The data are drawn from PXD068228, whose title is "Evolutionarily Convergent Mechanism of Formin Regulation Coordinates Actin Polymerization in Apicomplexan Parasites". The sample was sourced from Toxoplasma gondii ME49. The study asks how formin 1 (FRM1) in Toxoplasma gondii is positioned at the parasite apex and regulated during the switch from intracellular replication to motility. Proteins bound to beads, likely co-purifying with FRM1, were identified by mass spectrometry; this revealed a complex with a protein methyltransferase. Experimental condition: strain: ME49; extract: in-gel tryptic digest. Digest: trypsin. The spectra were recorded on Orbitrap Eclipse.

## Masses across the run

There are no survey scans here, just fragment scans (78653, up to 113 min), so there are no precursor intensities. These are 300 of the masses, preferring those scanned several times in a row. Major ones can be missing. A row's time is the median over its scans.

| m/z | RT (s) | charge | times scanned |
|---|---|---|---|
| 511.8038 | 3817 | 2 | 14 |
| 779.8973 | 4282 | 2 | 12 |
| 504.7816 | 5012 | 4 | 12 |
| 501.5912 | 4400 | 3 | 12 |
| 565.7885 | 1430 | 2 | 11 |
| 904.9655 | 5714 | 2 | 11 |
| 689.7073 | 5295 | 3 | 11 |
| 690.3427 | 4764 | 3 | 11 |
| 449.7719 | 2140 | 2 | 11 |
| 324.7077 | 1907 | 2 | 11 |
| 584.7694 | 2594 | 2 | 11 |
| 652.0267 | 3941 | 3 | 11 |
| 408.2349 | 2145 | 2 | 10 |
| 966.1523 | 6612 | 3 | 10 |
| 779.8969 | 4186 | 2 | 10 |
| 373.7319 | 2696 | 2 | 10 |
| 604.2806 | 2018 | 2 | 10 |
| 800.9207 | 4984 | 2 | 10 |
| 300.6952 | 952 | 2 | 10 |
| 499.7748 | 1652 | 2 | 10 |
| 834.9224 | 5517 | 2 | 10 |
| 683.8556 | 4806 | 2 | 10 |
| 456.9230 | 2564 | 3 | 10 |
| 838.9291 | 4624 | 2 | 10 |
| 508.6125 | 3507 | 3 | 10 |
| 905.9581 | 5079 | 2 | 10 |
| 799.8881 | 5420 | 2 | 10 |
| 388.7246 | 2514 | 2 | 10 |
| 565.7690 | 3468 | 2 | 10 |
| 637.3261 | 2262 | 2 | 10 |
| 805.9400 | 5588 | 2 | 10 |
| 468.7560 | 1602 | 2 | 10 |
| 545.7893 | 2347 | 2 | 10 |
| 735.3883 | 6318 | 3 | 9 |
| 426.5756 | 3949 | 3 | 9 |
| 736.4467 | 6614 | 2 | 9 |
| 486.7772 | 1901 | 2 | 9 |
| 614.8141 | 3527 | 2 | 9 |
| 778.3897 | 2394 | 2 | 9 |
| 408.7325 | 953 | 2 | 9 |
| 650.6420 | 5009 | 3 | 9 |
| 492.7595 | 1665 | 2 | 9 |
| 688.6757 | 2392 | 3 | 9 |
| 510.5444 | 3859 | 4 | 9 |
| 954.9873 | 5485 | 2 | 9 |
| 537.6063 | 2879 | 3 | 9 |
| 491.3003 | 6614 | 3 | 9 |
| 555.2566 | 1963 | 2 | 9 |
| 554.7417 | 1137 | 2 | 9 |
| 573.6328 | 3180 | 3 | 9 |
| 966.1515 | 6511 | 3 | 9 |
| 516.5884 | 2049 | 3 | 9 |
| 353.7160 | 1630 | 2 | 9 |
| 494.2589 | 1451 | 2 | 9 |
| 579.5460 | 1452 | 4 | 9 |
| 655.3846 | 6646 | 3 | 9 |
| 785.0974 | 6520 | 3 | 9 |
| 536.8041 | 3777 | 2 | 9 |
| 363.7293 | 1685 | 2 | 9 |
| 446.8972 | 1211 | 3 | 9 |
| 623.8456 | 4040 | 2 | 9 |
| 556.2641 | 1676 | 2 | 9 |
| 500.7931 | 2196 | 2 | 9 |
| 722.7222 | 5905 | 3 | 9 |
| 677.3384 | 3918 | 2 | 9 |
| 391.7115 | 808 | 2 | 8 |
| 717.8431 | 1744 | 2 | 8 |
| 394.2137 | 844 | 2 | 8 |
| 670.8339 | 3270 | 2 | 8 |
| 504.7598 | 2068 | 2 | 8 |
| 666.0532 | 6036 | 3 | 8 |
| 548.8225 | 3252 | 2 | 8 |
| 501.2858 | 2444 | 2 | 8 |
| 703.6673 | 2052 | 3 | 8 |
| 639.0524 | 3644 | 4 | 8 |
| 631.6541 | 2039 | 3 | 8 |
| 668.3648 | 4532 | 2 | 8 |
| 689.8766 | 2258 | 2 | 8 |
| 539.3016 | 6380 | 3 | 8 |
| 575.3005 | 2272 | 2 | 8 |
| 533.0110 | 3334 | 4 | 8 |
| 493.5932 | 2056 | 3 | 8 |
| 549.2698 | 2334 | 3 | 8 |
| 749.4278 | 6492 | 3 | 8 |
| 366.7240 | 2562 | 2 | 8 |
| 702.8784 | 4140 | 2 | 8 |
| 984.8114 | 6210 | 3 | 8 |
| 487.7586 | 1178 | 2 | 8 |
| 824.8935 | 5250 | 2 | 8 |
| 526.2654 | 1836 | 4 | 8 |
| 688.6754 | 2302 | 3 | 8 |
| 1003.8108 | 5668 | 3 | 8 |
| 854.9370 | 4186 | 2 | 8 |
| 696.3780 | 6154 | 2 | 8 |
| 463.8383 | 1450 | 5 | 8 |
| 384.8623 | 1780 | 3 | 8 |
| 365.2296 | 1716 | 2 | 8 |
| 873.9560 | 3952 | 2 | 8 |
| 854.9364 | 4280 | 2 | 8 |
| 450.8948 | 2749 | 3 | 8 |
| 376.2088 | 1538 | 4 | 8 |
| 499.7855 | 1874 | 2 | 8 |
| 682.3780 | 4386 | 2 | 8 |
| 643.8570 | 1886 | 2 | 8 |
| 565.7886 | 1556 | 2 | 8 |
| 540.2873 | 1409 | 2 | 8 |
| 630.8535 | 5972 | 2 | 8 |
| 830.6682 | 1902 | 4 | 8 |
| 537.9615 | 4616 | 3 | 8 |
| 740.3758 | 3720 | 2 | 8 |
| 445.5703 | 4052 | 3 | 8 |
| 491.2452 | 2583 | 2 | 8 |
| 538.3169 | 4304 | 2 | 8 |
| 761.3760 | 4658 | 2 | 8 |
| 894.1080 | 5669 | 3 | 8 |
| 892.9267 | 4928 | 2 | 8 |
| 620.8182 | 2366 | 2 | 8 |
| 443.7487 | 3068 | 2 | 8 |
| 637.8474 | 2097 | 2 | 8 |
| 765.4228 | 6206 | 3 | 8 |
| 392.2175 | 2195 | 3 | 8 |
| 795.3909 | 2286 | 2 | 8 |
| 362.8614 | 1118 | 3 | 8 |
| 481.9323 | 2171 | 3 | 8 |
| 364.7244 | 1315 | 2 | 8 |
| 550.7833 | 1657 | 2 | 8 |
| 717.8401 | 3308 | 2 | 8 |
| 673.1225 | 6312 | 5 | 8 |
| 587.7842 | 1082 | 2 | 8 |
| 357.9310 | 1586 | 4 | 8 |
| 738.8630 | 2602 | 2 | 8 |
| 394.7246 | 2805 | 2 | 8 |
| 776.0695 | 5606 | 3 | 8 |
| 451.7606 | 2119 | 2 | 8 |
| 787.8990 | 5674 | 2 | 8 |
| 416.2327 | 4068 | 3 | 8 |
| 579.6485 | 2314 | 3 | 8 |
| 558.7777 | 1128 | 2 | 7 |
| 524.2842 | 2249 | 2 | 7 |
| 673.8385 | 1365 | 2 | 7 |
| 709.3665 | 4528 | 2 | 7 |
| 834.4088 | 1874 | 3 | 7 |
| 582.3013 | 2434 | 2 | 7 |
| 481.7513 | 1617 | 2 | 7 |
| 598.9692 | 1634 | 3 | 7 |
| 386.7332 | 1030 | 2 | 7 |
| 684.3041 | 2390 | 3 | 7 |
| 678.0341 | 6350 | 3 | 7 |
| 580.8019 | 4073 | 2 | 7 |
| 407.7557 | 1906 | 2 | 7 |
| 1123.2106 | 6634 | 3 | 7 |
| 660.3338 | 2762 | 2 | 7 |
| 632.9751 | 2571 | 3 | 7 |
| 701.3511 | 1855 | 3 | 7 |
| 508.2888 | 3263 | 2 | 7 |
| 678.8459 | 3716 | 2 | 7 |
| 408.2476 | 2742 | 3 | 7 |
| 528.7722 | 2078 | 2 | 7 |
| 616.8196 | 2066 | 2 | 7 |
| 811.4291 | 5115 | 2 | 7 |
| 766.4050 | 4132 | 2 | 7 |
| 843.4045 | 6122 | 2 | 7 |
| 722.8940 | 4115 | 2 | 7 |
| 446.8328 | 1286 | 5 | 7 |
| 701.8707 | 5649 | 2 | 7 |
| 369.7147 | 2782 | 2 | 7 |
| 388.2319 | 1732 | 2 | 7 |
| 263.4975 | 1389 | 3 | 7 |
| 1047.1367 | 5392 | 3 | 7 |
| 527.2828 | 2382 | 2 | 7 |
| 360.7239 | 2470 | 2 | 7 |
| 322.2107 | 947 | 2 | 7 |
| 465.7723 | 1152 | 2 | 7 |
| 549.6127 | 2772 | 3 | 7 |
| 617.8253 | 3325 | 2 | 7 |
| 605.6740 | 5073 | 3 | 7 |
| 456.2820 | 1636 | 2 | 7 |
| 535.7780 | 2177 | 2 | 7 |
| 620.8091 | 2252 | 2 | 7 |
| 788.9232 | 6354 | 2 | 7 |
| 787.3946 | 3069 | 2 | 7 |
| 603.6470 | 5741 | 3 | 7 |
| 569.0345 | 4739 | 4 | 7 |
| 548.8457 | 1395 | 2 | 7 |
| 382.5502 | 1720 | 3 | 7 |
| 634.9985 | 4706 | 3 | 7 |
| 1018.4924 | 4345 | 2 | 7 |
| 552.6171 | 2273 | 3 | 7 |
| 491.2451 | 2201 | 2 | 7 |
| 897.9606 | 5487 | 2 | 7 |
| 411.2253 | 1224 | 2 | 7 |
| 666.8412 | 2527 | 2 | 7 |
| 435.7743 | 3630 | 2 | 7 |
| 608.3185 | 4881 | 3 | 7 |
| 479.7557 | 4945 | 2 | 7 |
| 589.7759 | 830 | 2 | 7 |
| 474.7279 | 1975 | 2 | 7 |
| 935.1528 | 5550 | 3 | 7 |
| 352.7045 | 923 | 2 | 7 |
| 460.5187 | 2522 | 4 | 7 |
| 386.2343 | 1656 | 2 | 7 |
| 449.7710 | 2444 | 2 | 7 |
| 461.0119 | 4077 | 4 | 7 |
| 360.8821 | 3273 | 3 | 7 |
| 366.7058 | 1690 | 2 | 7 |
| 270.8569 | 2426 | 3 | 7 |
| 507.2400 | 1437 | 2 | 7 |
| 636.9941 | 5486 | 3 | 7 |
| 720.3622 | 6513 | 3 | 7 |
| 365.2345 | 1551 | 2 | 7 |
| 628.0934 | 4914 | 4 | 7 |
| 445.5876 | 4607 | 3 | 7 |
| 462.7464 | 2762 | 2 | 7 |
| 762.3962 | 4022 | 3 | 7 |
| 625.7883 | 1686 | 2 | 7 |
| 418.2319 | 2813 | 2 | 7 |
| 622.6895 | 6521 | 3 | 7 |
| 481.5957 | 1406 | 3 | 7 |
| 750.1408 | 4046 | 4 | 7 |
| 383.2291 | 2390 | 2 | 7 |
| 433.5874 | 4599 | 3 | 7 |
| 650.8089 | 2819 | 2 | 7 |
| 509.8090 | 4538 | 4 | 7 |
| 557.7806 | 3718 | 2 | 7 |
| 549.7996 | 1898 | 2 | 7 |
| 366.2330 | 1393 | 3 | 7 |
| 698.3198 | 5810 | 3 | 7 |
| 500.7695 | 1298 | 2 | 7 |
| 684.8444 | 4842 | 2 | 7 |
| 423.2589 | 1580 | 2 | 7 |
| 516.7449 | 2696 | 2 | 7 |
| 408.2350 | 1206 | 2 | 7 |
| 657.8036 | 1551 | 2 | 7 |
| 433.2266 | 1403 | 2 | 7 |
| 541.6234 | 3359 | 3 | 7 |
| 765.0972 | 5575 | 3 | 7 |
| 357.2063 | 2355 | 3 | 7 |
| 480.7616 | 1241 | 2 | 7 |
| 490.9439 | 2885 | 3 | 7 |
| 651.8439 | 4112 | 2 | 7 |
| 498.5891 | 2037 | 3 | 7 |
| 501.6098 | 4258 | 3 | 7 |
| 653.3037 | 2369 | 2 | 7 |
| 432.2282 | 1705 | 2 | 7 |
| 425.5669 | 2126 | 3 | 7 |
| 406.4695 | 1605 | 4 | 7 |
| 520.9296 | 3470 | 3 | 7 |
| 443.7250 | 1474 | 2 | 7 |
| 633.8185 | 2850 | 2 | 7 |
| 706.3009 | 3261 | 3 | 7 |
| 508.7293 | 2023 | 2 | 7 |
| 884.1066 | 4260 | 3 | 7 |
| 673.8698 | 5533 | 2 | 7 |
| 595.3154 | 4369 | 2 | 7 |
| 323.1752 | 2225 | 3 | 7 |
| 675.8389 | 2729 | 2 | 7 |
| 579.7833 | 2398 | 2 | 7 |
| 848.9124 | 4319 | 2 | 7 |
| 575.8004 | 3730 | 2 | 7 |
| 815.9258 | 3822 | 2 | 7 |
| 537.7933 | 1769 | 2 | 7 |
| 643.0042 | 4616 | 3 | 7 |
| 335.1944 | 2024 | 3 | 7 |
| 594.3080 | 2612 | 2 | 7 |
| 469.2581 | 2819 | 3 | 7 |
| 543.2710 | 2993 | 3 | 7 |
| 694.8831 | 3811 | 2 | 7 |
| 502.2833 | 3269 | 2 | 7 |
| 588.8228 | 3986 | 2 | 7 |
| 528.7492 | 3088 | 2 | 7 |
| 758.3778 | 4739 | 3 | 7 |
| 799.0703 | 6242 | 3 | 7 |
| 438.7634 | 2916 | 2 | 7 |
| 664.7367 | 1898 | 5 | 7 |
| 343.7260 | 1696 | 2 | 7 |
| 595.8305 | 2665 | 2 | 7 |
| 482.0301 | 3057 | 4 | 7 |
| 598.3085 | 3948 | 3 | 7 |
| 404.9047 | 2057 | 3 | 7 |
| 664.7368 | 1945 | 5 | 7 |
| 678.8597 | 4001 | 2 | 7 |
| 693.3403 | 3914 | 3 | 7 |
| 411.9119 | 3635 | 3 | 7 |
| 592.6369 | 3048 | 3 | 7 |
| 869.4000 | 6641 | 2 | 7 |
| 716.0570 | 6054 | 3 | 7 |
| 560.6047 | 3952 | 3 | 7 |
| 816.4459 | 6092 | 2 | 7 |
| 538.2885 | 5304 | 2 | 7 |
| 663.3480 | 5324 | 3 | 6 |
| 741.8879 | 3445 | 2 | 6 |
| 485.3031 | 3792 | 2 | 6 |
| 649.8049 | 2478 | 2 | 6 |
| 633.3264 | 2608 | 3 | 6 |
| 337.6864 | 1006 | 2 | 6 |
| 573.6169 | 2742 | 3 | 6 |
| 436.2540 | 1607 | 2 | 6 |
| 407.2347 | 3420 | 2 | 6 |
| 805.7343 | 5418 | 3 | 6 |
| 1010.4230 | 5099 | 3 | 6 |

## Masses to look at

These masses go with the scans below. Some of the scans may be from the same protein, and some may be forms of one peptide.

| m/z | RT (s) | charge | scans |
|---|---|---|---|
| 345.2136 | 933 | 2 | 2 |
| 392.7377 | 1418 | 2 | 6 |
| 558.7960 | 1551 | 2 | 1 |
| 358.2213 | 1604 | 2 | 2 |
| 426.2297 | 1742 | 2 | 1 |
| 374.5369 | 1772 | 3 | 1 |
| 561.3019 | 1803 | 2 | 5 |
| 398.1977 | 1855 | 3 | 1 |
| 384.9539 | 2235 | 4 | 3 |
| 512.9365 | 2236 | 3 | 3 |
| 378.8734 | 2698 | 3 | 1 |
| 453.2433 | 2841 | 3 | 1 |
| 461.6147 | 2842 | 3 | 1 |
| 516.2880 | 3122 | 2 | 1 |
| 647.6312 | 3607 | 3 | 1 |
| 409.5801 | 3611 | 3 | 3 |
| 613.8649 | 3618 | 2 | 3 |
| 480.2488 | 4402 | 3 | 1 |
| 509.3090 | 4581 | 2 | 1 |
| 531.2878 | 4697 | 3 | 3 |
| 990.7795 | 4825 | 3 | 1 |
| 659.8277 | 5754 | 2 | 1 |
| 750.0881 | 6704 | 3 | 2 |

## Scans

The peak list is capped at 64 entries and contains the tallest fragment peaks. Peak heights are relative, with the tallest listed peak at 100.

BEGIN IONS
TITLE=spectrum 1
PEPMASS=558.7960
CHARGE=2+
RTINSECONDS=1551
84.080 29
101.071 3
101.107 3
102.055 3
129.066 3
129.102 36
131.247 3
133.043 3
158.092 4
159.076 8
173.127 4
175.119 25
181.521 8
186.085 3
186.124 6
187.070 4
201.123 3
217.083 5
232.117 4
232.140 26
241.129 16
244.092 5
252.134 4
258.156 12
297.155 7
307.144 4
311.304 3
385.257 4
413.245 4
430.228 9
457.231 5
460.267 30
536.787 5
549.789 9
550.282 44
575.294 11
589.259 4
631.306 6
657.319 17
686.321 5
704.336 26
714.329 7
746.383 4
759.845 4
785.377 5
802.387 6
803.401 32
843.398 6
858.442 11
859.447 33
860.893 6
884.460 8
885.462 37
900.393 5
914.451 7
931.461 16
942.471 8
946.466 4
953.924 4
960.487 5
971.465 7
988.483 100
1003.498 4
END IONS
Top hit: KGQVEDWVR
Assignment confidence: confident
Source protein: Strictosidine synthase subfamily protein (TGRH88_014320, A0A7J6KBD1)
Ions assigned:
  175.12 y1
  460.27 y3
  575.29 y4
  704.34 y5
  803.40 y6
  931.46 y7
  988.48 y8
  186.12 b2
  657.32 b6
  843.40 b7
  942.47 b8
  158.09 y1-NH3
  686.32 y5-H2O
  457.23 y7-H2O^2+
  971.47 y8-NH3
  297.16 b3-NH3
  101.11 a1
  549.79 prec-H2O^2+
  550.28 prec-NH3^2+
  186.09 internal GQ
  84.08 Imm-K-NH3
  101.07 Imm-Q
  102.06 Imm-E

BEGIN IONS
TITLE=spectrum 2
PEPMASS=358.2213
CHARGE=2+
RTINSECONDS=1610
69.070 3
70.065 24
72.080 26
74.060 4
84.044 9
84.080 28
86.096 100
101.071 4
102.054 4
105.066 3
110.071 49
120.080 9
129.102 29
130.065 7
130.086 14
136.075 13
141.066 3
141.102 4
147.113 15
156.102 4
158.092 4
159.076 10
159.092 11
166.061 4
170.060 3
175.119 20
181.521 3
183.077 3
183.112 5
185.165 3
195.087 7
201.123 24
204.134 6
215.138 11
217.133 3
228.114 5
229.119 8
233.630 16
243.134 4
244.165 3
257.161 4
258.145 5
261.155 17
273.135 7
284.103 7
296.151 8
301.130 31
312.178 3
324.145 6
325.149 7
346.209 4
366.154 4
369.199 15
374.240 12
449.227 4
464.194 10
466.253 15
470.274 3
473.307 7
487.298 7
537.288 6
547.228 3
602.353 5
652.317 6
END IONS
Top hit: LEVLGGK
Assignment confidence: confident
Source protein: isoleucine--tRNA ligase (TGME49_207640, S8FC74)
Ions assigned:
  147.11 y1
  204.13 y2
  261.16 y3
  374.24 y4
  473.31 y5
  602.35 y6
  243.13 b2
  129.10 y1-H2O
  130.09 y1-NH3
  215.14 a2
  72.08 Imm-V
  84.04 Imm-E-H2O
  84.08 Imm-K-NH3
  86.10 Imm-L/I
  102.05 Imm-E
Likely also present: YHYTVIDAPGHR (4+), giving y1 175.12, b2 301.13, y2 312.18, y3 369.20, b3 464.19, y4 466.25, y5 537.29, y6 652.32

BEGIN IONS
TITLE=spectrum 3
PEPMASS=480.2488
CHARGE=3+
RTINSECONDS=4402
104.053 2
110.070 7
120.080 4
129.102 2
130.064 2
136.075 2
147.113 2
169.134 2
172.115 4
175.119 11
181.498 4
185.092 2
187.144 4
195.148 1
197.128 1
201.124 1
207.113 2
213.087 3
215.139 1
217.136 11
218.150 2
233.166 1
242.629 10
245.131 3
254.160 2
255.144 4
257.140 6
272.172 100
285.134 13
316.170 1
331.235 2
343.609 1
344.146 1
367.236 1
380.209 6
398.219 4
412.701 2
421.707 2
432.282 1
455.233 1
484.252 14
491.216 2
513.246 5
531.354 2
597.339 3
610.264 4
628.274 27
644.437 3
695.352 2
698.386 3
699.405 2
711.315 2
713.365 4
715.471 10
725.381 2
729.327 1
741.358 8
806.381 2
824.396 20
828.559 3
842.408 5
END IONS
Top hit: HFIDDITIPDPR
Assignment confidence: confident
Source protein: isoleucine--tRNA ligase (TGME49_207640, S8FC74)
Ions assigned:
  175.12 y1
  272.17 y2
  484.25 y4
  242.63 y4^2+
  597.34 y5
  698.39 y6
  285.13 b2
  398.22 b3
  513.25 b4
  628.27 b5
  741.36 b6
  842.41 b7
  421.71 b7^2+
  254.16 y2-H2O
  255.14 y2-NH3
  455.23 y8-NH3^2+
  380.21 b3-H2O
  610.26 b5-H2O
  824.40 b7-H2O
  412.70 b7-H2O^2+
  257.14 a2
  713.37 a6
  185.09 internal PD-CO
  187.14 internal IT-CO
  197.13 internal IT-H2O
  213.09 internal PD
  215.14 internal IT
  344.15 internal IDD
  491.22 internal FIDD
  110.07 Imm-H
  120.08 Imm-F

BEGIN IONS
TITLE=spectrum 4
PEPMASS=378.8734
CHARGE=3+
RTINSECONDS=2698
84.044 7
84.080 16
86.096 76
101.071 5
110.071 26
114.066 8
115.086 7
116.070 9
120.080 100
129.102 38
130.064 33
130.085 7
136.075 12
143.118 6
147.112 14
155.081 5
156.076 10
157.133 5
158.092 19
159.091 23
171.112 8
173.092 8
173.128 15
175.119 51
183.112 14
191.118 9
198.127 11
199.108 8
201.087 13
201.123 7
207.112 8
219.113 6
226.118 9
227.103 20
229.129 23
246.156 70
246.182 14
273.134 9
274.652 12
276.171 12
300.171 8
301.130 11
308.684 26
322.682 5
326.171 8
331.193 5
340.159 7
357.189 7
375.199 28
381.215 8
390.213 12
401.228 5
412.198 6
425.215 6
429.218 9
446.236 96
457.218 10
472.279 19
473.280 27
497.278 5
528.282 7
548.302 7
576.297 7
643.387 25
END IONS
Top hit: FKNWLAEAR
Assignment confidence: confident
Source protein: isoleucine--tRNA ligase (TGME49_207640, S8FC74)
Ions assigned:
  175.12 y1
  246.16 y2
  375.20 y3
  446.24 y4
  276.17 b2
  390.21 b3
  576.30 b4
  158.09 y1-NH3
  229.13 y2-NH3
  357.19 y3-H2O
  548.30 a4
  173.09 internal AE-CO
  201.09 internal AE
  273.13 internal NW-CO
  300.17 internal WL
  301.13 internal NW
  84.04 Imm-E-H2O
  84.08 Imm-K-NH3
  86.10 Imm-L/I
  120.08 Imm-F
  159.09 Imm-W

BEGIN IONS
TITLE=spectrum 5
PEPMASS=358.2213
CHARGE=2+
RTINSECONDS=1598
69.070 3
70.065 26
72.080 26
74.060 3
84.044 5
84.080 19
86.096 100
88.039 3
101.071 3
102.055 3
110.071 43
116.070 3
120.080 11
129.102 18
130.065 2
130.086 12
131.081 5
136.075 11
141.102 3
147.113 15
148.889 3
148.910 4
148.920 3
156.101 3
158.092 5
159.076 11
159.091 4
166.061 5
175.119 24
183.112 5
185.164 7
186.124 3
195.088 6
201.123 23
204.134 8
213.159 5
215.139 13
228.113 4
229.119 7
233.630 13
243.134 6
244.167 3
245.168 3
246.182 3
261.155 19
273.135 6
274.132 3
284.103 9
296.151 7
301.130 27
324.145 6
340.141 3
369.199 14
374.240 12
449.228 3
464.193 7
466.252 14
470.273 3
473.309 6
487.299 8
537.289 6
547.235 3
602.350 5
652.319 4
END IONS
Same precursor as scan 2 and at about the same time. The peaks in common include that scan's b2, y1, y2, y3, y4, y5 and y6.
Top hit: LEVLGGK
Assignment confidence: confident
Source protein: isoleucine--tRNA ligase (TGME49_207640, S8FC74)
Ions assigned:
  147.11 y1
  204.13 y2
  261.16 y3
  374.24 y4
  473.31 y5
  602.35 y6
  243.13 b2
  129.10 y1-H2O
  130.09 y1-NH3
  186.12 y2-H2O
  215.14 a2
  72.08 Imm-V
  84.04 Imm-E-H2O
  84.08 Imm-K-NH3
  86.10 Imm-L/I
  102.06 Imm-E
Likely also present: YHYTVIDAPGHR (4+), giving y1 175.12, b2 301.13, y3 369.20, b3 464.19, y4 466.25, y5 537.29, y6 652.32

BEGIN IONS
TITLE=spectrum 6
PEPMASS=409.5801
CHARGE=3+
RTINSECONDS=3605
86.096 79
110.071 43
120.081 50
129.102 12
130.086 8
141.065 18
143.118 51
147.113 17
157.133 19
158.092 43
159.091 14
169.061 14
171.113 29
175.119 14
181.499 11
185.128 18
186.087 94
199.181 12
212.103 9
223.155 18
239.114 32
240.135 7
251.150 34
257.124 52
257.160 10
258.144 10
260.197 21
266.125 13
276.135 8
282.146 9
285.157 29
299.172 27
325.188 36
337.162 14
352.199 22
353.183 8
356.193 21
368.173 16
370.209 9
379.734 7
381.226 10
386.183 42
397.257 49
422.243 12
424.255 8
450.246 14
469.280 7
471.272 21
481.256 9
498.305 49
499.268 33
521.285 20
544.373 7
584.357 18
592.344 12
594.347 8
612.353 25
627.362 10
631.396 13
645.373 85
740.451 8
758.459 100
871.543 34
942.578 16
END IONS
Top hit: VANALLFTHLK
Assignment confidence: confident
Source protein: Strictosidine synthase subfamily protein (TGRH88_014320, A0A7J6KBD1)
Ions assigned:
  147.11 y1
  260.20 y2
  397.26 y3
  498.31 y4
  645.37 y5
  758.46 y6
  379.73 y6^2+
  871.54 y7
  942.58 y8
  171.11 b2
  285.16 b3
  356.19 b4
  469.28 b5
  129.10 y1-H2O
  130.09 y1-NH3
  627.36 y5-H2O
  740.45 y6-H2O
  143.12 a2
  257.16 a3
  157.13 internal AL-CO
  158.09 internal AN-CO
  185.13 internal AL
  186.09 internal AN
  223.16 internal HL-CO
  239.11 internal TH
  251.15 internal HL
  257.12 internal ANA
  299.17 internal NAL
  352.20 internal THL
  368.17 internal FTH-H2O
  370.21 internal ANAL
  386.18 internal FTH
  499.27 internal LFTH
  86.10 Imm-L/I
  110.07 Imm-H
  120.08 Imm-F
Likely also present: HQALAIGLFQK (3+), giving b2 266.13, b3 337.16, y3 422.24, b4 450.25, b5 521.29, y5 592.34

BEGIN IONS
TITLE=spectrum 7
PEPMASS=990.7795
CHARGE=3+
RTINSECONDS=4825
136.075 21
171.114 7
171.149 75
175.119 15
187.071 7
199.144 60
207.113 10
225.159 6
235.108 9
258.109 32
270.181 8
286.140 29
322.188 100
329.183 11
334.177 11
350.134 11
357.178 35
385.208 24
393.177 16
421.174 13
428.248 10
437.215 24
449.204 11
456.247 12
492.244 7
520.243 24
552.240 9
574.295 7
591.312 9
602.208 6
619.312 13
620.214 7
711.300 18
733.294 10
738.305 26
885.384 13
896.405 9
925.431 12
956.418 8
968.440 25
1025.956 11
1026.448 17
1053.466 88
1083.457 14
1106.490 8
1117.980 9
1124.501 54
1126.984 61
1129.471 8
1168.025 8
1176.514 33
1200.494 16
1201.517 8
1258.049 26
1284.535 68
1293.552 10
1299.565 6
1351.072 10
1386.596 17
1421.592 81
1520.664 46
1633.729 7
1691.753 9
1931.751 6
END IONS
Top hit: VVADAYVSDDSGTGIVHC[+57.0215]APAFGEDDFR
Assignment confidence: confident
Source protein: isoleucine--tRNA ligase (TGME49_207640, S8FC74)
Ions assigned:
  175.12 y1
  322.19 y2
  437.22 y3
  552.24 y4
  738.31 y6
  885.38 y7
  956.42 y8
  1053.47 y9
  1124.50 y10
  1284.54 y11
  1421.59 y12
  711.30 y12^2+
  1520.66 y13
  1633.73 y14
  896.41 y16^2+
  968.44 y18^2+
  1025.96 y19^2+
  1083.46 y20^2+
  1126.98 y21^2+
  1176.51 y22^2+
  1258.05 y23^2+
  1293.55 y24^2+
  1351.07 y25^2+
  1386.60 y26^2+
  199.14 b2
  270.18 b3
  385.21 b4
  456.25 b5
  619.31 b6
  1106.49 y10-H2O
  1117.98 y21-H2O^2+
  171.15 a2
  428.25 a5
  591.31 a6
  171.11 internal VA
  187.07 internal AD
  207.11 internal AY-CO
  235.11 internal AY
  258.11 internal ADA
  286.14 internal VAD
  329.18 internal GTGI
  334.18 internal AYV
  350.13 internal DAY
  357.18 internal VADA
  421.17 internal ADAY
  449.20 internal DAYV
  136.08 Imm-Y

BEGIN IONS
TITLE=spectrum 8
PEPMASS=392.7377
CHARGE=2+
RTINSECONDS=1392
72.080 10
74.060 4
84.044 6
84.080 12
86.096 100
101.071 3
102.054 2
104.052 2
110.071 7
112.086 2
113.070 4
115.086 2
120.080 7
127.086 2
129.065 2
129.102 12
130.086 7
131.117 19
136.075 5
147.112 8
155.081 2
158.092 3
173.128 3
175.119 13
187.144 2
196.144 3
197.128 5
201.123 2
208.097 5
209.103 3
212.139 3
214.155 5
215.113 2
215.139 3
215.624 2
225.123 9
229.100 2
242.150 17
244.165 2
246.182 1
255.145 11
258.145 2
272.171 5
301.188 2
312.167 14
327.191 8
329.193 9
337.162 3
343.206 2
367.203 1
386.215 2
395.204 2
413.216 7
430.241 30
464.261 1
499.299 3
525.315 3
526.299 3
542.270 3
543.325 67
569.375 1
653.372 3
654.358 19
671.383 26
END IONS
Top hit: IQITGPR
Assignment confidence: confident
Source protein: Strictosidine synthase subfamily protein (TGRH88_014320, A0A7J6KBD1)
Ions assigned:
  175.12 y1
  272.17 y2
  329.19 y3
  430.24 y4
  215.62 y4^2+
  543.33 y5
  671.38 y6
  242.15 b2
  158.09 y1-NH3
  255.15 y2-NH3
  312.17 y3-NH3
  413.22 y4-NH3
  525.32 y5-H2O
  526.30 y5-NH3
  653.37 y6-H2O
  654.36 y6-NH3
  327.19 y6-H2O^2+
  225.12 b2-NH3
  214.16 a2
  127.09 internal GP-CO
  155.08 internal GP
  187.14 internal IT-CO
  197.13 internal IT-H2O
  215.14 internal IT
  74.06 Imm-T
  84.04 Imm-Q-NH3
  86.10 Imm-L/I
  101.07 Imm-Q
  112.09 Imm-R-NH3

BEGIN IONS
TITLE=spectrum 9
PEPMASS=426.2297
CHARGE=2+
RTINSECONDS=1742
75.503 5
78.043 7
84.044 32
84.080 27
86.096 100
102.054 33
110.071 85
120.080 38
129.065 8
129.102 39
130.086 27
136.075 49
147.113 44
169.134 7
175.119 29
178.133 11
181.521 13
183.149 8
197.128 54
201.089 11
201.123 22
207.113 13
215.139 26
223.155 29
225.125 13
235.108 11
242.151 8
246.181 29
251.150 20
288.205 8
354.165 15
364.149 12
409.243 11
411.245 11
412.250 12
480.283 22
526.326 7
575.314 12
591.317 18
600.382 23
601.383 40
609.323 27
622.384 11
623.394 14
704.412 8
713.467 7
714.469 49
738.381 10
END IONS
Top hit: ELEAYVK
Assignment confidence: fairly confident
Source protein: isoleucine--tRNA ligase (TGME49_207640, S8FC74)
Ions assigned:
  147.11 y1
  246.18 y2
  409.24 y3
  480.28 y4
  609.32 y5
  129.10 y1-H2O
  130.09 y1-NH3
  591.32 y5-H2O
  225.13 b2-H2O
  354.17 b3-H2O
  102.05 a1
  215.14 a2
  364.15 internal EAY
  84.04 Imm-E-H2O
  84.08 Imm-K-NH3
  86.10 Imm-L/I
  136.08 Imm-Y

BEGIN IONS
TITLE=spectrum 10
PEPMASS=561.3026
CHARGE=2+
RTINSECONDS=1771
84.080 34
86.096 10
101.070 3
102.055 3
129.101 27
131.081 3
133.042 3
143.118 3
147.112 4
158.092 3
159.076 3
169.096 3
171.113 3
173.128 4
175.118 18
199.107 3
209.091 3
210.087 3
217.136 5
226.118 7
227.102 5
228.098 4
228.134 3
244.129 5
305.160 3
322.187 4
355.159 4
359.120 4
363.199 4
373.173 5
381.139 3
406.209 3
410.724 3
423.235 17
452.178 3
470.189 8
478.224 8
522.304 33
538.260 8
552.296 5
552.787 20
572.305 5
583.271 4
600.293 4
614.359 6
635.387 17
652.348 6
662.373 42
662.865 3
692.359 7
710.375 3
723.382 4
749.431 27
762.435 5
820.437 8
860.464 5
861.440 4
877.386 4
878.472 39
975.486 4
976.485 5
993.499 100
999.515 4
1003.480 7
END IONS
Top hit: KDENIVTFR
Assignment confidence: confident
Source protein: isoleucine--tRNA ligase (TGME49_207640, S8FC74)
Ions assigned:
  175.12 y1
  322.19 y2
  423.24 y3
  522.30 y4
  635.39 y5
  749.43 y6
  878.47 y7
  993.50 y8
  244.13 b2
  373.17 b3
  600.29 b5
  158.09 y1-NH3
  305.16 y2-NH3
  406.21 y3-NH3
  860.46 y7-H2O
  861.44 y7-NH3
  975.49 y8-H2O
  226.12 b2-H2O
  227.10 b2-NH3
  355.16 b3-H2O
  470.19 b4-NH3
  583.27 b5-NH3
  572.31 a5
  552.30 prec-H2O^2+
  552.79 prec-NH3^2+
  228.13 internal NI
  359.12 internal DEN
  84.08 Imm-K-NH3
  86.10 Imm-L/I
  102.06 Imm-E
  976.49 y8-H2O 13C

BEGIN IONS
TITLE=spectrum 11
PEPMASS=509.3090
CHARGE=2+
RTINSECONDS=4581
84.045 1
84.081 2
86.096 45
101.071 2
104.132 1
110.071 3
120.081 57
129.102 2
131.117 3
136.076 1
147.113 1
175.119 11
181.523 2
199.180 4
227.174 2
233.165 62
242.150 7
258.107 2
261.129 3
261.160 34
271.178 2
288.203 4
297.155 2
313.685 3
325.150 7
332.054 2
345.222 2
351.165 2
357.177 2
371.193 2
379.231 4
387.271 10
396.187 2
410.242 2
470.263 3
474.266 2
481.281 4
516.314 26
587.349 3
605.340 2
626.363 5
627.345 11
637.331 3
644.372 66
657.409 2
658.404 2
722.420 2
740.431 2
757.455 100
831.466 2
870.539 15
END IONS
Top hit: FLIQEVIR
Assignment confidence: confident
Source protein: isoleucine--tRNA ligase (TGME49_207640, S8FC74)
Ions assigned:
  175.12 y1
  288.20 y2
  387.27 y3
  516.31 y4
  644.37 y5
  757.46 y6
  379.23 y6^2+
  870.54 y7
  261.16 b2
  271.18 y2-NH3
  626.36 y5-H2O
  627.35 y5-NH3
  313.69 y5-H2O^2+
  740.43 y6-NH3
  233.17 a2
  199.18 internal LI-CO
  227.17 internal LI
  242.15 internal IQ
  258.11 internal QE
  357.18 internal QEV
  371.19 internal IQE
  470.26 internal IQEV
  84.05 Imm-E-H2O
  86.10 Imm-L/I
  101.07 Imm-Q
  120.08 Imm-F

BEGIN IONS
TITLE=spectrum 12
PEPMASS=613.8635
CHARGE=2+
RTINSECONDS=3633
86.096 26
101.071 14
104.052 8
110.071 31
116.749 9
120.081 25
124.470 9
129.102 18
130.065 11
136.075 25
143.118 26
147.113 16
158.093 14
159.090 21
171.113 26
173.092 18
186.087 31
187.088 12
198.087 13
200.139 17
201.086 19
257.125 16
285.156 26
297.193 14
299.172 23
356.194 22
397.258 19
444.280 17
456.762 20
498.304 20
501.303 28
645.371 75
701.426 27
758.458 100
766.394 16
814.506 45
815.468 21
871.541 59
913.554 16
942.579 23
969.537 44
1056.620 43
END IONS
The same neutral mass as scan 6, at another charge and at about the same time. Recurring here: that scan's b4, y1, y3, y4, y5, y6, y7 and y8.
Top hit: VANALLFTHLK
Assignment confidence: fairly confident
Source protein: Strictosidine synthase subfamily protein (TGRH88_014320, A0A7J6KBD1)
Ions assigned:
  147.11 y1
  397.26 y3
  498.30 y4
  645.37 y5
  758.46 y6
  871.54 y7
  942.58 y8
  1056.62 y9
  171.11 b2
  285.16 b3
  356.19 b4
  129.10 y1-H2O
  143.12 a2
  158.09 internal AN-CO
  186.09 internal AN
  257.13 internal ANA
  299.17 internal NAL
  86.10 Imm-L/I
  110.07 Imm-H
  120.08 Imm-F

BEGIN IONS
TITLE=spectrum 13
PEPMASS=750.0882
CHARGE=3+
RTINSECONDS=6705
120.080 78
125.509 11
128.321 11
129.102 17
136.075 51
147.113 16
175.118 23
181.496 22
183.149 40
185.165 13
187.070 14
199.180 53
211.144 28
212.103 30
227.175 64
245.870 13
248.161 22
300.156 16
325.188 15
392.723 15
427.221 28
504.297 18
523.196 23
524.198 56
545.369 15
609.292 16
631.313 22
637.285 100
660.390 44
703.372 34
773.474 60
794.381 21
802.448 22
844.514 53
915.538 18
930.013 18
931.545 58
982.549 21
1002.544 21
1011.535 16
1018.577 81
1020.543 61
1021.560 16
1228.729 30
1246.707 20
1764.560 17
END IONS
Top hit: ILYPLTDFGPLSSALDALLTK
Assignment confidence: confident
Source protein: Strictosidine synthase subfamily protein (TGRH88_014320, A0A7J6KBD1)
Ions assigned:
  147.11 y1
  248.16 y2
  545.37 y5
  660.39 y6
  773.47 y7
  844.51 y8
  931.55 y9
  1018.58 y10
  1228.73 y12
  930.01 y18^2+
  1011.54 y19^2+
  227.18 b2
  1020.54 b9
  129.10 y1-H2O
  199.18 a2
  183.15 internal PL-CO
  187.07 internal DA
  211.14 internal PL
  300.16 internal ALD
  427.22 internal PLTD
  631.31 internal PLTDFG
  120.08 Imm-F
  136.08 Imm-Y

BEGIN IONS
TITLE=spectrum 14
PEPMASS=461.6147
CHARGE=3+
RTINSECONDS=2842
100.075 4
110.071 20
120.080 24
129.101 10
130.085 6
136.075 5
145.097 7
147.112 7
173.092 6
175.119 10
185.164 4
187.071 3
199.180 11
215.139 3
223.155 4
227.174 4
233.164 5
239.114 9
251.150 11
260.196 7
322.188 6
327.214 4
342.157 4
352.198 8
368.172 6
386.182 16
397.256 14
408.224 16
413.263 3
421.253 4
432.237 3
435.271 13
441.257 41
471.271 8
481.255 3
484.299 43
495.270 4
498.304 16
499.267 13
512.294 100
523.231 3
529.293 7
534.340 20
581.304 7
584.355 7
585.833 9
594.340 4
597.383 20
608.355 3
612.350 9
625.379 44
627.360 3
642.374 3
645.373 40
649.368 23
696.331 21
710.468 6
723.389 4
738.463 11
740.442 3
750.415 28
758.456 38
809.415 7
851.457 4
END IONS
Against scan 6, this peptide measures about 156.10 Da heavier. Shared peaks include that scan's y1, y2, y3, y4, y5 and y6. Moved by the same mass: scan 6's b2 to 327.21 (b3 here), b3 to 441.26 (b4 here), b4 to 512.29 (b5 here), b5 to 625.38 (b6 here).
Top hit: RVANALLFTHLK
Assignment confidence: confident
Source protein: Strictosidine synthase subfamily protein (TGRH88_014320, A0A7J6KBD1)
Ions assigned:
  147.11 y1
  260.20 y2
  397.26 y3
  498.30 y4
  645.37 y5
  758.46 y6
  327.21 b3
  441.26 b4
  512.29 b5
  625.38 b6
  738.46 b7
  129.10 y1-H2O
  130.09 y1-NH3
  627.36 y5-H2O
  740.44 y6-H2O
  120.08 b2-NH3^2+
  495.27 b5-NH3
  608.36 b6-NH3
  413.26 a4
  484.30 a5
  597.38 a6
  710.47 a7
  199.18 internal LL-CO
  223.16 internal HL-CO
  227.17 internal LL
  239.11 internal TH
  251.15 internal HL
  352.20 internal THL
  368.17 internal FTH-H2O
  386.18 internal FTH
  499.27 internal LFTH
  110.07 Imm-H

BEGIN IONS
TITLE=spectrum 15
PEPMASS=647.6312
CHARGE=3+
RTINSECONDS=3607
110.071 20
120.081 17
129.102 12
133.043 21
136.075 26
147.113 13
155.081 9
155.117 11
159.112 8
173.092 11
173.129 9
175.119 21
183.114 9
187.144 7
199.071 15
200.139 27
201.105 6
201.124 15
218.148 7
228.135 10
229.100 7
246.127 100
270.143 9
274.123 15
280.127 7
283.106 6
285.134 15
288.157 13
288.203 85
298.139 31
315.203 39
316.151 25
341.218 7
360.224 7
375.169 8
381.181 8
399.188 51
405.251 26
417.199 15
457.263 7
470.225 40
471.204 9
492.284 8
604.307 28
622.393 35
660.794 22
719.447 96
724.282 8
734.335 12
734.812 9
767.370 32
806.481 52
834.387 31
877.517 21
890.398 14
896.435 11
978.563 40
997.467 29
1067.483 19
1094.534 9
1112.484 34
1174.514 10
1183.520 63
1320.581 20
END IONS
Top hit: C[+57.0215]LTVFHADTEYNSDIR
Assignment confidence: confident
Source protein: isoleucine--tRNA ligase (TGME49_207640, S8FC74)
Ions assigned:
  175.12 y1
  288.20 y2
  604.31 y5
  767.37 y6
  997.47 y8
  1112.48 y9
  1183.52 y10
  1320.58 y11
  660.79 y11^2+
  734.34 y12^2+
  834.39 y14^2+
  274.12 b2
  375.17 b3
  1174.51 b10
  133.04 a1
  246.13 a2
  173.13 internal TV-CO
  183.11 internal TV-H2O
  201.12 internal TV
  285.13 internal FH
  298.14 internal SDI-H2O
  316.15 internal SDI
  110.07 Imm-H
  120.08 Imm-F
  136.08 Imm-Y

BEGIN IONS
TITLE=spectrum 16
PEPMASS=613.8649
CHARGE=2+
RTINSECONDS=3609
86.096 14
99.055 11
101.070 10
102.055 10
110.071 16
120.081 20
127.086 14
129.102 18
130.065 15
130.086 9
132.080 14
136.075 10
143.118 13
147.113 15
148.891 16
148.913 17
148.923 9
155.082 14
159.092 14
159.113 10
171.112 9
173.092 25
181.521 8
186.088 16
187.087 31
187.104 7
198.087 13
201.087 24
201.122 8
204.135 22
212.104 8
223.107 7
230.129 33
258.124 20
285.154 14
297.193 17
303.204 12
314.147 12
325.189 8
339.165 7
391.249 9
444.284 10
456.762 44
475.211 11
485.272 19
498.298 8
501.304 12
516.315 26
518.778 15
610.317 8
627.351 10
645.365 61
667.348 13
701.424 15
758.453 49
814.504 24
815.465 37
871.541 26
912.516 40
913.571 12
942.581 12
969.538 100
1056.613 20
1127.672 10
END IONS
The same precursor as scan 12 and at about the same time. The peaks in common include that scan's b3, y1, y4, y5, y6, y7, y8 and y9.
Top hit: VANALLFTHLK
Assignment confidence: confident
Source protein: Strictosidine synthase subfamily protein (TGRH88_014320, A0A7J6KBD1)
Ions assigned:
  147.11 y1
  498.30 y4
  645.37 y5
  758.45 y6
  871.54 y7
  942.58 y8
  1056.61 y9
  1127.67 y10
  171.11 b2
  285.15 b3
  129.10 y1-H2O
  130.09 y1-NH3
  627.35 y5-H2O
  339.17 b4-NH3
  143.12 a2
  86.10 Imm-L/I
  110.07 Imm-H
  120.08 Imm-F

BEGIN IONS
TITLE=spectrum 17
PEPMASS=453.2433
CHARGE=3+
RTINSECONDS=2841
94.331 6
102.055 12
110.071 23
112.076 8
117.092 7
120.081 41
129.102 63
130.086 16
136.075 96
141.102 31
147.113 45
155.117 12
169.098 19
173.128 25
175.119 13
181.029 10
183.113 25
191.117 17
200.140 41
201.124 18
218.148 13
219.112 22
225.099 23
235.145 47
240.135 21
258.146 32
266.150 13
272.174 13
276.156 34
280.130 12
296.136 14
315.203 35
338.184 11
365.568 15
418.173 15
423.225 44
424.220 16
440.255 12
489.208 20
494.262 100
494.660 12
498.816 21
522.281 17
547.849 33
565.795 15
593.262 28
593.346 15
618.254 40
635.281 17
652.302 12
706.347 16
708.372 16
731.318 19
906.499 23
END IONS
Top hit: NLSHAELVAFEK
Assignment confidence: confident
Source protein: isoleucine--tRNA ligase (TGME49_207640, S8FC74)
Ions assigned:
  147.11 y1
  276.16 y2
  423.23 y3
  494.26 y4
  906.50 y8
  522.28 y9^2+
  565.80 y10^2+
  652.30 b6
  129.10 y1-H2O
  130.09 y1-NH3
  258.15 y2-H2O
  635.28 b6-NH3
  424.22 b8-NH3^2+
  200.14 a2
  296.14 internal SHA
  338.18 internal LSH
  102.06 Imm-E
  110.07 Imm-H
  120.08 Imm-F

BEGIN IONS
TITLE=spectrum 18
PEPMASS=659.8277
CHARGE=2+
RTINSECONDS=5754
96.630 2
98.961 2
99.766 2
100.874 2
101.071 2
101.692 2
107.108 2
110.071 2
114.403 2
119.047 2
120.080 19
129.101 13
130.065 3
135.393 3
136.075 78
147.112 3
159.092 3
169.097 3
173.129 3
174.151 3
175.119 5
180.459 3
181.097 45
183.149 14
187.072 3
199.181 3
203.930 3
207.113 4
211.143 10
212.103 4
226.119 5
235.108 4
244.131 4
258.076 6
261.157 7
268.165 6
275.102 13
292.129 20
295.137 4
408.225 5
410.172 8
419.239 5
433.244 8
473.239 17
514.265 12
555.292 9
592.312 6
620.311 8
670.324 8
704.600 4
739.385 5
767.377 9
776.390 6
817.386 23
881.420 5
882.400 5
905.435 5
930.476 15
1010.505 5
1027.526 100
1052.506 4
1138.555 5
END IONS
Top hit: YQPLFDFFNK
Assignment confidence: confident
Source protein: isoleucine--tRNA ligase (TGME49_207640, S8FC74)
Ions assigned:
  147.11 y1
  261.16 y2
  408.23 y3
  555.29 y4
  670.32 y5
  817.39 y6
  930.48 y7
  1027.53 y8
  514.27 y8^2+
  292.13 b2
  129.10 y1-H2O
  244.13 y2-NH3
  1010.51 y8-NH3
  1138.56 y9-NH3
  275.10 b2-NH3
  183.15 internal PL-CO
  211.14 internal PL
  226.12 internal QP
  410.17 internal FDF
  473.24 internal PLFD
  620.31 internal PLFDF
  767.38 internal PLFDFF
  101.07 Imm-Q
  120.08 Imm-F
  136.08 Imm-Y

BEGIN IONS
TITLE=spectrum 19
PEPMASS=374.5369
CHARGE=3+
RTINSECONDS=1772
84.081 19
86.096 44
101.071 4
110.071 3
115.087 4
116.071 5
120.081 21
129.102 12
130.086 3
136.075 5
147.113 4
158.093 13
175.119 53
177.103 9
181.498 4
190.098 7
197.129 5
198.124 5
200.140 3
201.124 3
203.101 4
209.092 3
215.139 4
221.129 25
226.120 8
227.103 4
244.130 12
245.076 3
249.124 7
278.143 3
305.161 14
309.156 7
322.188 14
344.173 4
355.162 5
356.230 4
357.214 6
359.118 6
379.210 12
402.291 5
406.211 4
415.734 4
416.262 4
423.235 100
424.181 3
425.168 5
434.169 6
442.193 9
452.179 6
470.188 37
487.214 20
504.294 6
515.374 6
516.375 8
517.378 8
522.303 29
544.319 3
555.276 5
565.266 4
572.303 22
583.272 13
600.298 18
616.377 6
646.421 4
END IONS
The same neutral mass as scan 10, in a different charge state and at about the same time. Shared peaks include that scan's b2, b5, y1, y2, y3 and y4.
Top hit: KDENIVTFR
Assignment confidence: confident
Source protein: isoleucine--tRNA ligase (TGME49_207640, S8FC74)
Ions assigned:
  175.12 y1
  322.19 y2
  423.24 y3
  522.30 y4
  244.13 b2
  487.21 b4
  600.30 b5
  158.09 y1-NH3
  305.16 y2-NH3
  406.21 y3-NH3
  504.29 y4-H2O
  226.12 b2-H2O
  227.10 b2-NH3
  355.16 b3-H2O
  470.19 b4-NH3
  583.27 b5-NH3
  572.30 a5
  201.12 internal VT
  221.13 internal TF-CO
  245.08 internal DE
  249.12 internal TF
  359.12 internal DEN
  84.08 Imm-K-NH3
  86.10 Imm-L/I
  120.08 Imm-F

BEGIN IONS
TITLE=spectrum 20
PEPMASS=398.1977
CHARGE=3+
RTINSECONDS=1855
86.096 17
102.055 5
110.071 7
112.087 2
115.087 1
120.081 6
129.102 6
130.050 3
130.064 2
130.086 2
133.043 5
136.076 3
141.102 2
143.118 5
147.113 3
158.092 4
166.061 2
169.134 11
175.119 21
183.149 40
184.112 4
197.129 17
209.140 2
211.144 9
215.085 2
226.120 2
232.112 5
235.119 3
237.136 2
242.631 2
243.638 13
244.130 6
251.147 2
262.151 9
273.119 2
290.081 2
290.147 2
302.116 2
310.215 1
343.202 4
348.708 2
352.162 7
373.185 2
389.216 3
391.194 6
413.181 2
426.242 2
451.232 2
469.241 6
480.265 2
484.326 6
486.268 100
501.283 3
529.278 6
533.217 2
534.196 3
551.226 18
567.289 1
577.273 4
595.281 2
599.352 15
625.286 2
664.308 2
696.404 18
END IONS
Top hit: KDWVLC[+57.0215]ESR
Assignment confidence: confident
Source protein: isoleucine--tRNA ligase (TGME49_207640, S8FC74)
Ions assigned:
  175.12 y1
  262.15 y2
  391.19 y3
  551.23 y4
  664.31 y5
  244.13 b2
  529.28 b4
  158.09 y1-NH3
  373.19 y3-H2O
  533.22 y4-H2O
  534.20 y4-NH3
  226.12 b2-H2O
  413.18 b3-NH3
  501.28 a4
  86.10 Imm-L/I
  102.06 Imm-E
  112.09 Imm-R-NH3
  133.04 Imm-C(cam)

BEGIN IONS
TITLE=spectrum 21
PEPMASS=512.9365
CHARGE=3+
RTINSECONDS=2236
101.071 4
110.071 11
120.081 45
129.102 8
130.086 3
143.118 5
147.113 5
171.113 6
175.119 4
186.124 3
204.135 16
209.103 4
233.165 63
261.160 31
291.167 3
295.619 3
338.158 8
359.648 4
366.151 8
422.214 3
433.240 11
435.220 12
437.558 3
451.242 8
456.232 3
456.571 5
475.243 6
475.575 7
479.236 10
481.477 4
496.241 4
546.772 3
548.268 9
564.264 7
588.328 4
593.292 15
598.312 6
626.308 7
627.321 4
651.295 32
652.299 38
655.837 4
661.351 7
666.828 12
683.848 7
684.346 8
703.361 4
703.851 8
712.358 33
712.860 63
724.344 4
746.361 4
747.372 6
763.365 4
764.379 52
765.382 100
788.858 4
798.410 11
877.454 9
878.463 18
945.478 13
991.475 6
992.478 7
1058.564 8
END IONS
Top hit: IGGGGHLFHLDTQGK
Assignment confidence: confident
Source protein: Strictosidine synthase subfamily protein (TGRH88_014320, A0A7J6KBD1)
Ions assigned:
  147.11 y1
  204.14 y2
  433.24 y4
  548.27 y5
  661.35 y6
  798.41 y7
  945.48 y8
  1058.56 y9
  598.31 y10^2+
  683.85 y13^2+
  456.23 y13^3+
  712.36 y14^2+
  475.24 y14^3+
  171.11 b2
  479.24 b6
  129.10 y1-H2O
  130.09 y1-NH3
  186.12 y2-H2O
  143.12 a2
  451.24 a6
  101.07 Imm-Q
  110.07 Imm-H
  120.08 Imm-F
  456.57 y13^3+ 13C
  475.58 y14^3+ 13C
  684.35 y13^2+ 13C

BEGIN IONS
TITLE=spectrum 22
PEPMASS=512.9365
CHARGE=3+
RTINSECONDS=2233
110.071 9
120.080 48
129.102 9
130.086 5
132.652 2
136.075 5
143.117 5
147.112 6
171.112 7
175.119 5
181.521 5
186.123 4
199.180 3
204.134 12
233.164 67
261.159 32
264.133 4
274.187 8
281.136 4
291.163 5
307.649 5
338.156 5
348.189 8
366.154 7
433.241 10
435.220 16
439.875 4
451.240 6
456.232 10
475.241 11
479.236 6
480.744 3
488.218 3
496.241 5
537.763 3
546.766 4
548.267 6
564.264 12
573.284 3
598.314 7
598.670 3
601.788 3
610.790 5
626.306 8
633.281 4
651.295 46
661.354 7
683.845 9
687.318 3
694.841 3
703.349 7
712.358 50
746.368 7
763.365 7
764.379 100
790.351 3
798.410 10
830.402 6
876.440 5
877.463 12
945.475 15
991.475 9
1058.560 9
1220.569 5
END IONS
Same precursor as scan 21 and at about the same time. Shared peaks include that scan's y7, y8, y9, y10^2+, y13^2+, y13^3+, y14^2+ and y14^3+.
Top hit: IGGGGHLFHLDTQGK
Assignment confidence: confident
Source protein: Strictosidine synthase subfamily protein (TGRH88_014320, A0A7J6KBD1)
Ions assigned:
  147.11 y1
  204.13 y2
  433.24 y4
  548.27 y5
  661.35 y6
  798.41 y7
  945.48 y8
  1058.56 y9
  598.31 y10^2+
  683.85 y13^2+
  456.23 y13^3+
  712.36 y14^2+
  475.24 y14^3+
  171.11 b2
  479.24 b6
  876.44 b9
  129.10 y1-H2O
  130.09 y1-NH3
  186.12 y2-H2O
  703.35 y14-H2O^2+
  143.12 a2
  451.24 a6
  110.07 Imm-H
  120.08 Imm-F

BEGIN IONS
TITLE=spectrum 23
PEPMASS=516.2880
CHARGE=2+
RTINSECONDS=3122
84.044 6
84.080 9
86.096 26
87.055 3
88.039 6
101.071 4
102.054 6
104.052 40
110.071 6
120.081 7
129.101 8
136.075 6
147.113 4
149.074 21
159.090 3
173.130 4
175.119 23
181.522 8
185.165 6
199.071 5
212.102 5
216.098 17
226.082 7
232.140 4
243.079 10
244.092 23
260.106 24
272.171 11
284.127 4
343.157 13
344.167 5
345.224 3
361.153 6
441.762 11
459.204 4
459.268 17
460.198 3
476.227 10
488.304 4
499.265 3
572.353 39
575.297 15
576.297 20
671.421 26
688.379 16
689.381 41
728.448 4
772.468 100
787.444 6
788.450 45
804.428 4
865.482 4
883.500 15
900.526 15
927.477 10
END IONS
Top hit: MQTVINLGR
Assignment confidence: confident
Source protein: isoleucine--tRNA ligase (TGME49_207640, S8FC74)
Ions assigned:
  175.12 y1
  232.14 y2
  345.22 y3
  459.27 y4
  572.35 y5
  671.42 y6
  772.47 y7
  900.53 y8
  260.11 b2
  361.15 b3
  883.50 y8-NH3
  441.76 y8-H2O^2+
  243.08 b2-NH3
  84.04 Imm-Q-NH3
  86.10 Imm-L/I
  87.06 Imm-N
  101.07 Imm-Q
  104.05 Imm-M
Likely also present: NEVIVWDR (2+), giving b2 244.09, y3 476.23, y4 575.30, y5 688.38, y6 787.44

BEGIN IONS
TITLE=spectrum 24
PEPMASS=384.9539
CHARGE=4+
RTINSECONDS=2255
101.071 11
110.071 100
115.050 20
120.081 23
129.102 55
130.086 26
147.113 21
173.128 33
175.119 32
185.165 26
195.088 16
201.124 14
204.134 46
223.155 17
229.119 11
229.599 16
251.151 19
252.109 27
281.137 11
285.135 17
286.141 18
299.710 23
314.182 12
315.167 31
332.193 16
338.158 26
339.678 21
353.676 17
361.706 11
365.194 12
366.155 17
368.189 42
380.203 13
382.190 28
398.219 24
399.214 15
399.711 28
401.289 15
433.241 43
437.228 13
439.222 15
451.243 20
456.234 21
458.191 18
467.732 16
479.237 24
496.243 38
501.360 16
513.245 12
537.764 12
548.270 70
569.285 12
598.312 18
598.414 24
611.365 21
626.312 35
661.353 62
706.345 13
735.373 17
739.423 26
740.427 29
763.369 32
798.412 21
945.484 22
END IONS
The same neutral mass as scan 21, at another charge and at about the same time. Shared peaks include scan 21's y2, y4, y5, y6, y7, y8, y10^2+ and y13^3+.
Top hit: IGGGGHLFHLDTQGK
Assignment confidence: confident
Source protein: Strictosidine synthase subfamily protein (TGRH88_014320, A0A7J6KBD1)
Ions assigned:
  147.11 y1
  204.13 y2
  332.19 y3
  433.24 y4
  548.27 y5
  661.35 y6
  798.41 y7
  399.71 y7^2+
  945.48 y8
  598.31 y10^2+
  399.21 y10^3+
  437.23 y12^3+
  456.23 y13^3+
  479.24 b6
  129.10 y1-H2O
  130.09 y1-NH3
  314.18 y3-H2O
  315.17 y3-NH3
  451.24 a6
  252.11 internal GGH
  365.19 internal GGHL
  398.22 internal HLF
  513.25 internal FHLD
  101.07 Imm-Q
  110.07 Imm-H
  120.08 Imm-F

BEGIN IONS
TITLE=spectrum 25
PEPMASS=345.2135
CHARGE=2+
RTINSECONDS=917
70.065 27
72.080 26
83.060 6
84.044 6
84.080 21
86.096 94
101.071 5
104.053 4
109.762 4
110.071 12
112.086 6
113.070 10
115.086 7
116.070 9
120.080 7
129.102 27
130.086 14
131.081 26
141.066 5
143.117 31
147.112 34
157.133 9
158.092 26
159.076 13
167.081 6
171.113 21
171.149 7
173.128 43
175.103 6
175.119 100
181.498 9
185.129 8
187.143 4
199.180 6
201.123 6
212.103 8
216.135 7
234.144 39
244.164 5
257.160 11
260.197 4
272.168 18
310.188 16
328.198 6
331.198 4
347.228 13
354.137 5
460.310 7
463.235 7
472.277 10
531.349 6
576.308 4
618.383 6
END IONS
Top hit: ASALISK
Assignment confidence: confident
Source protein: isoleucine--tRNA ligase (TGME49_207640, S8FC74)
Ions assigned:
  147.11 y1
  234.14 y2
  347.23 y3
  460.31 y4
  531.35 y5
  618.38 y6
  159.08 b2
  129.10 y1-H2O
  130.09 y1-NH3
  216.14 y2-H2O
  141.07 b2-H2O
  212.10 b3-H2O
  131.08 a2
  84.08 Imm-K-NH3
  86.10 Imm-L/I

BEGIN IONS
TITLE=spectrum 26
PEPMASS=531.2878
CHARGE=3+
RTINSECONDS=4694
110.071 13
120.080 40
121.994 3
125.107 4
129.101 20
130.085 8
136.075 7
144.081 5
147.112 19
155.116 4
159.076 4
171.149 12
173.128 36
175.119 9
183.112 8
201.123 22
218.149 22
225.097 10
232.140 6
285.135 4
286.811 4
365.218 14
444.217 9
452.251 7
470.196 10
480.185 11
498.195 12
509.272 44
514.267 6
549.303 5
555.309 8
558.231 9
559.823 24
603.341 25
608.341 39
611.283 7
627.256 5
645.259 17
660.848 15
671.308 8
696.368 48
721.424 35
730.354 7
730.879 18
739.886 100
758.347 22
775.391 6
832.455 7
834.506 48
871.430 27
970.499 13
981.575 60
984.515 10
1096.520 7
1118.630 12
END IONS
Top hit: LSADSHFLLVGSFAK
Assignment confidence: confident
Source protein: Strictosidine synthase subfamily protein (TGRH88_014320, A0A7J6KBD1)
Ions assigned:
  147.11 y1
  218.15 y2
  365.22 y3
  183.11 y3^2+
  452.25 y4
  509.27 y5
  608.34 y6
  721.42 y7
  834.51 y8
  981.58 y9
  1118.63 y10
  559.82 y10^2+
  603.34 y11^2+
  660.85 y12^2+
  696.37 y13^2+
  739.89 y14^2+
  201.12 b2
  611.28 b6
  758.35 b7
  871.43 b8
  984.52 b9
  129.10 y1-H2O
  130.09 y1-NH3
  730.88 y14-H2O^2+
  173.13 a2
  730.35 a7
  159.08 internal SA
  225.10 internal SH
  285.14 internal HF
  110.07 Imm-H
  120.08 Imm-F

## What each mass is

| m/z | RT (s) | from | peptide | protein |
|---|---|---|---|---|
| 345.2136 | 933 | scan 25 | ASALISK | isoleucine--tRNA ligase (S8FC74) |
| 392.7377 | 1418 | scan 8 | IQITGPR | Strictosidine synthase subfamily protein (A0A7J6KBD1) |
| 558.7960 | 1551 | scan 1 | KGQVEDWVR | Strictosidine synthase subfamily protein (A0A7J6KBD1) |
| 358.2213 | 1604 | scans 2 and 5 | LEVLGGK | isoleucine--tRNA ligase (S8FC74) |
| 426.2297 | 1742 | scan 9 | ELEAYVK | isoleucine--tRNA ligase (S8FC74) |
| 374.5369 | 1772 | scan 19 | KDENIVTFR | isoleucine--tRNA ligase (S8FC74) |
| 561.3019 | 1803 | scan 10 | KDENIVTFR | isoleucine--tRNA ligase (S8FC74) |
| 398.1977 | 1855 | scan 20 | KDWVLC[+57.0215]ESR | isoleucine--tRNA ligase (S8FC74) |
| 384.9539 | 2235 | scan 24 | IGGGGHLFHLDTQGK | Strictosidine synthase subfamily protein (A0A7J6KBD1) |
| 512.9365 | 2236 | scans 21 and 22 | IGGGGHLFHLDTQGK | Strictosidine synthase subfamily protein (A0A7J6KBD1) |
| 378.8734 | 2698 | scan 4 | FKNWLAEAR | isoleucine--tRNA ligase (S8FC74) |
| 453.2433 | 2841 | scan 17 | NLSHAELVAFEK | isoleucine--tRNA ligase (S8FC74) |
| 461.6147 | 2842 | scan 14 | RVANALLFTHLK | Strictosidine synthase subfamily protein (A0A7J6KBD1) |
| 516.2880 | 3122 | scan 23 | MQTVINLGR | isoleucine--tRNA ligase (S8FC74) |
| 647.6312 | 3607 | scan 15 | C[+57.0215]LTVFHADTEYNSDIR | isoleucine--tRNA ligase (S8FC74) |
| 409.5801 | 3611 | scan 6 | VANALLFTHLK | Strictosidine synthase subfamily protein (A0A7J6KBD1) |
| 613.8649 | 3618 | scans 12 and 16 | VANALLFTHLK | Strictosidine synthase subfamily protein (A0A7J6KBD1) |
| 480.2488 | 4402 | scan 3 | HFIDDITIPDPR | isoleucine--tRNA ligase (S8FC74) |
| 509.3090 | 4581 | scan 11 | FLIQEVIR | isoleucine--tRNA ligase (S8FC74) |
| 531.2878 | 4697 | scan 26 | LSADSHFLLVGSFAK | Strictosidine synthase subfamily protein (A0A7J6KBD1) |
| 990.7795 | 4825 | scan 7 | VVADAYVSDDSGTGIVHC[+57.0215]APAFGEDDFR | isoleucine--tRNA ligase (S8FC74) |
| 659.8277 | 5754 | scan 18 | YQPLFDFFNK | isoleucine--tRNA ligase (S8FC74) |
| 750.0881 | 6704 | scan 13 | ILYPLTDFGPLSSALDALLTK | Strictosidine synthase subfamily protein (A0A7J6KBD1) |

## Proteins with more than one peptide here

- Scans 1, 6, 8, 12, 13, 14, 16, 21, 22, 24 and 26: 7 peptides of Strictosidine synthase subfamily protein (TGRH88_014320, A0A7J6KBD1). These scans cover residues 280-295, 344-355, 360-395 and 427-441 of its 456 residues.
- Scans 2, 3, 4, 5, 7, 9, 10, 11, 15, 17, 18, 19, 20, 23 and 25: 13 peptides of isoleucine--tRNA ligase (TGME49_207640, S8FC74). These scans cover residues 403-411, 443-452, 456-464, 470-497, 609-617, 665-676, 828-835, 849-855, 990-998, 1014-1036, 1081-1092 and 1096-1102 of its 1242 residues.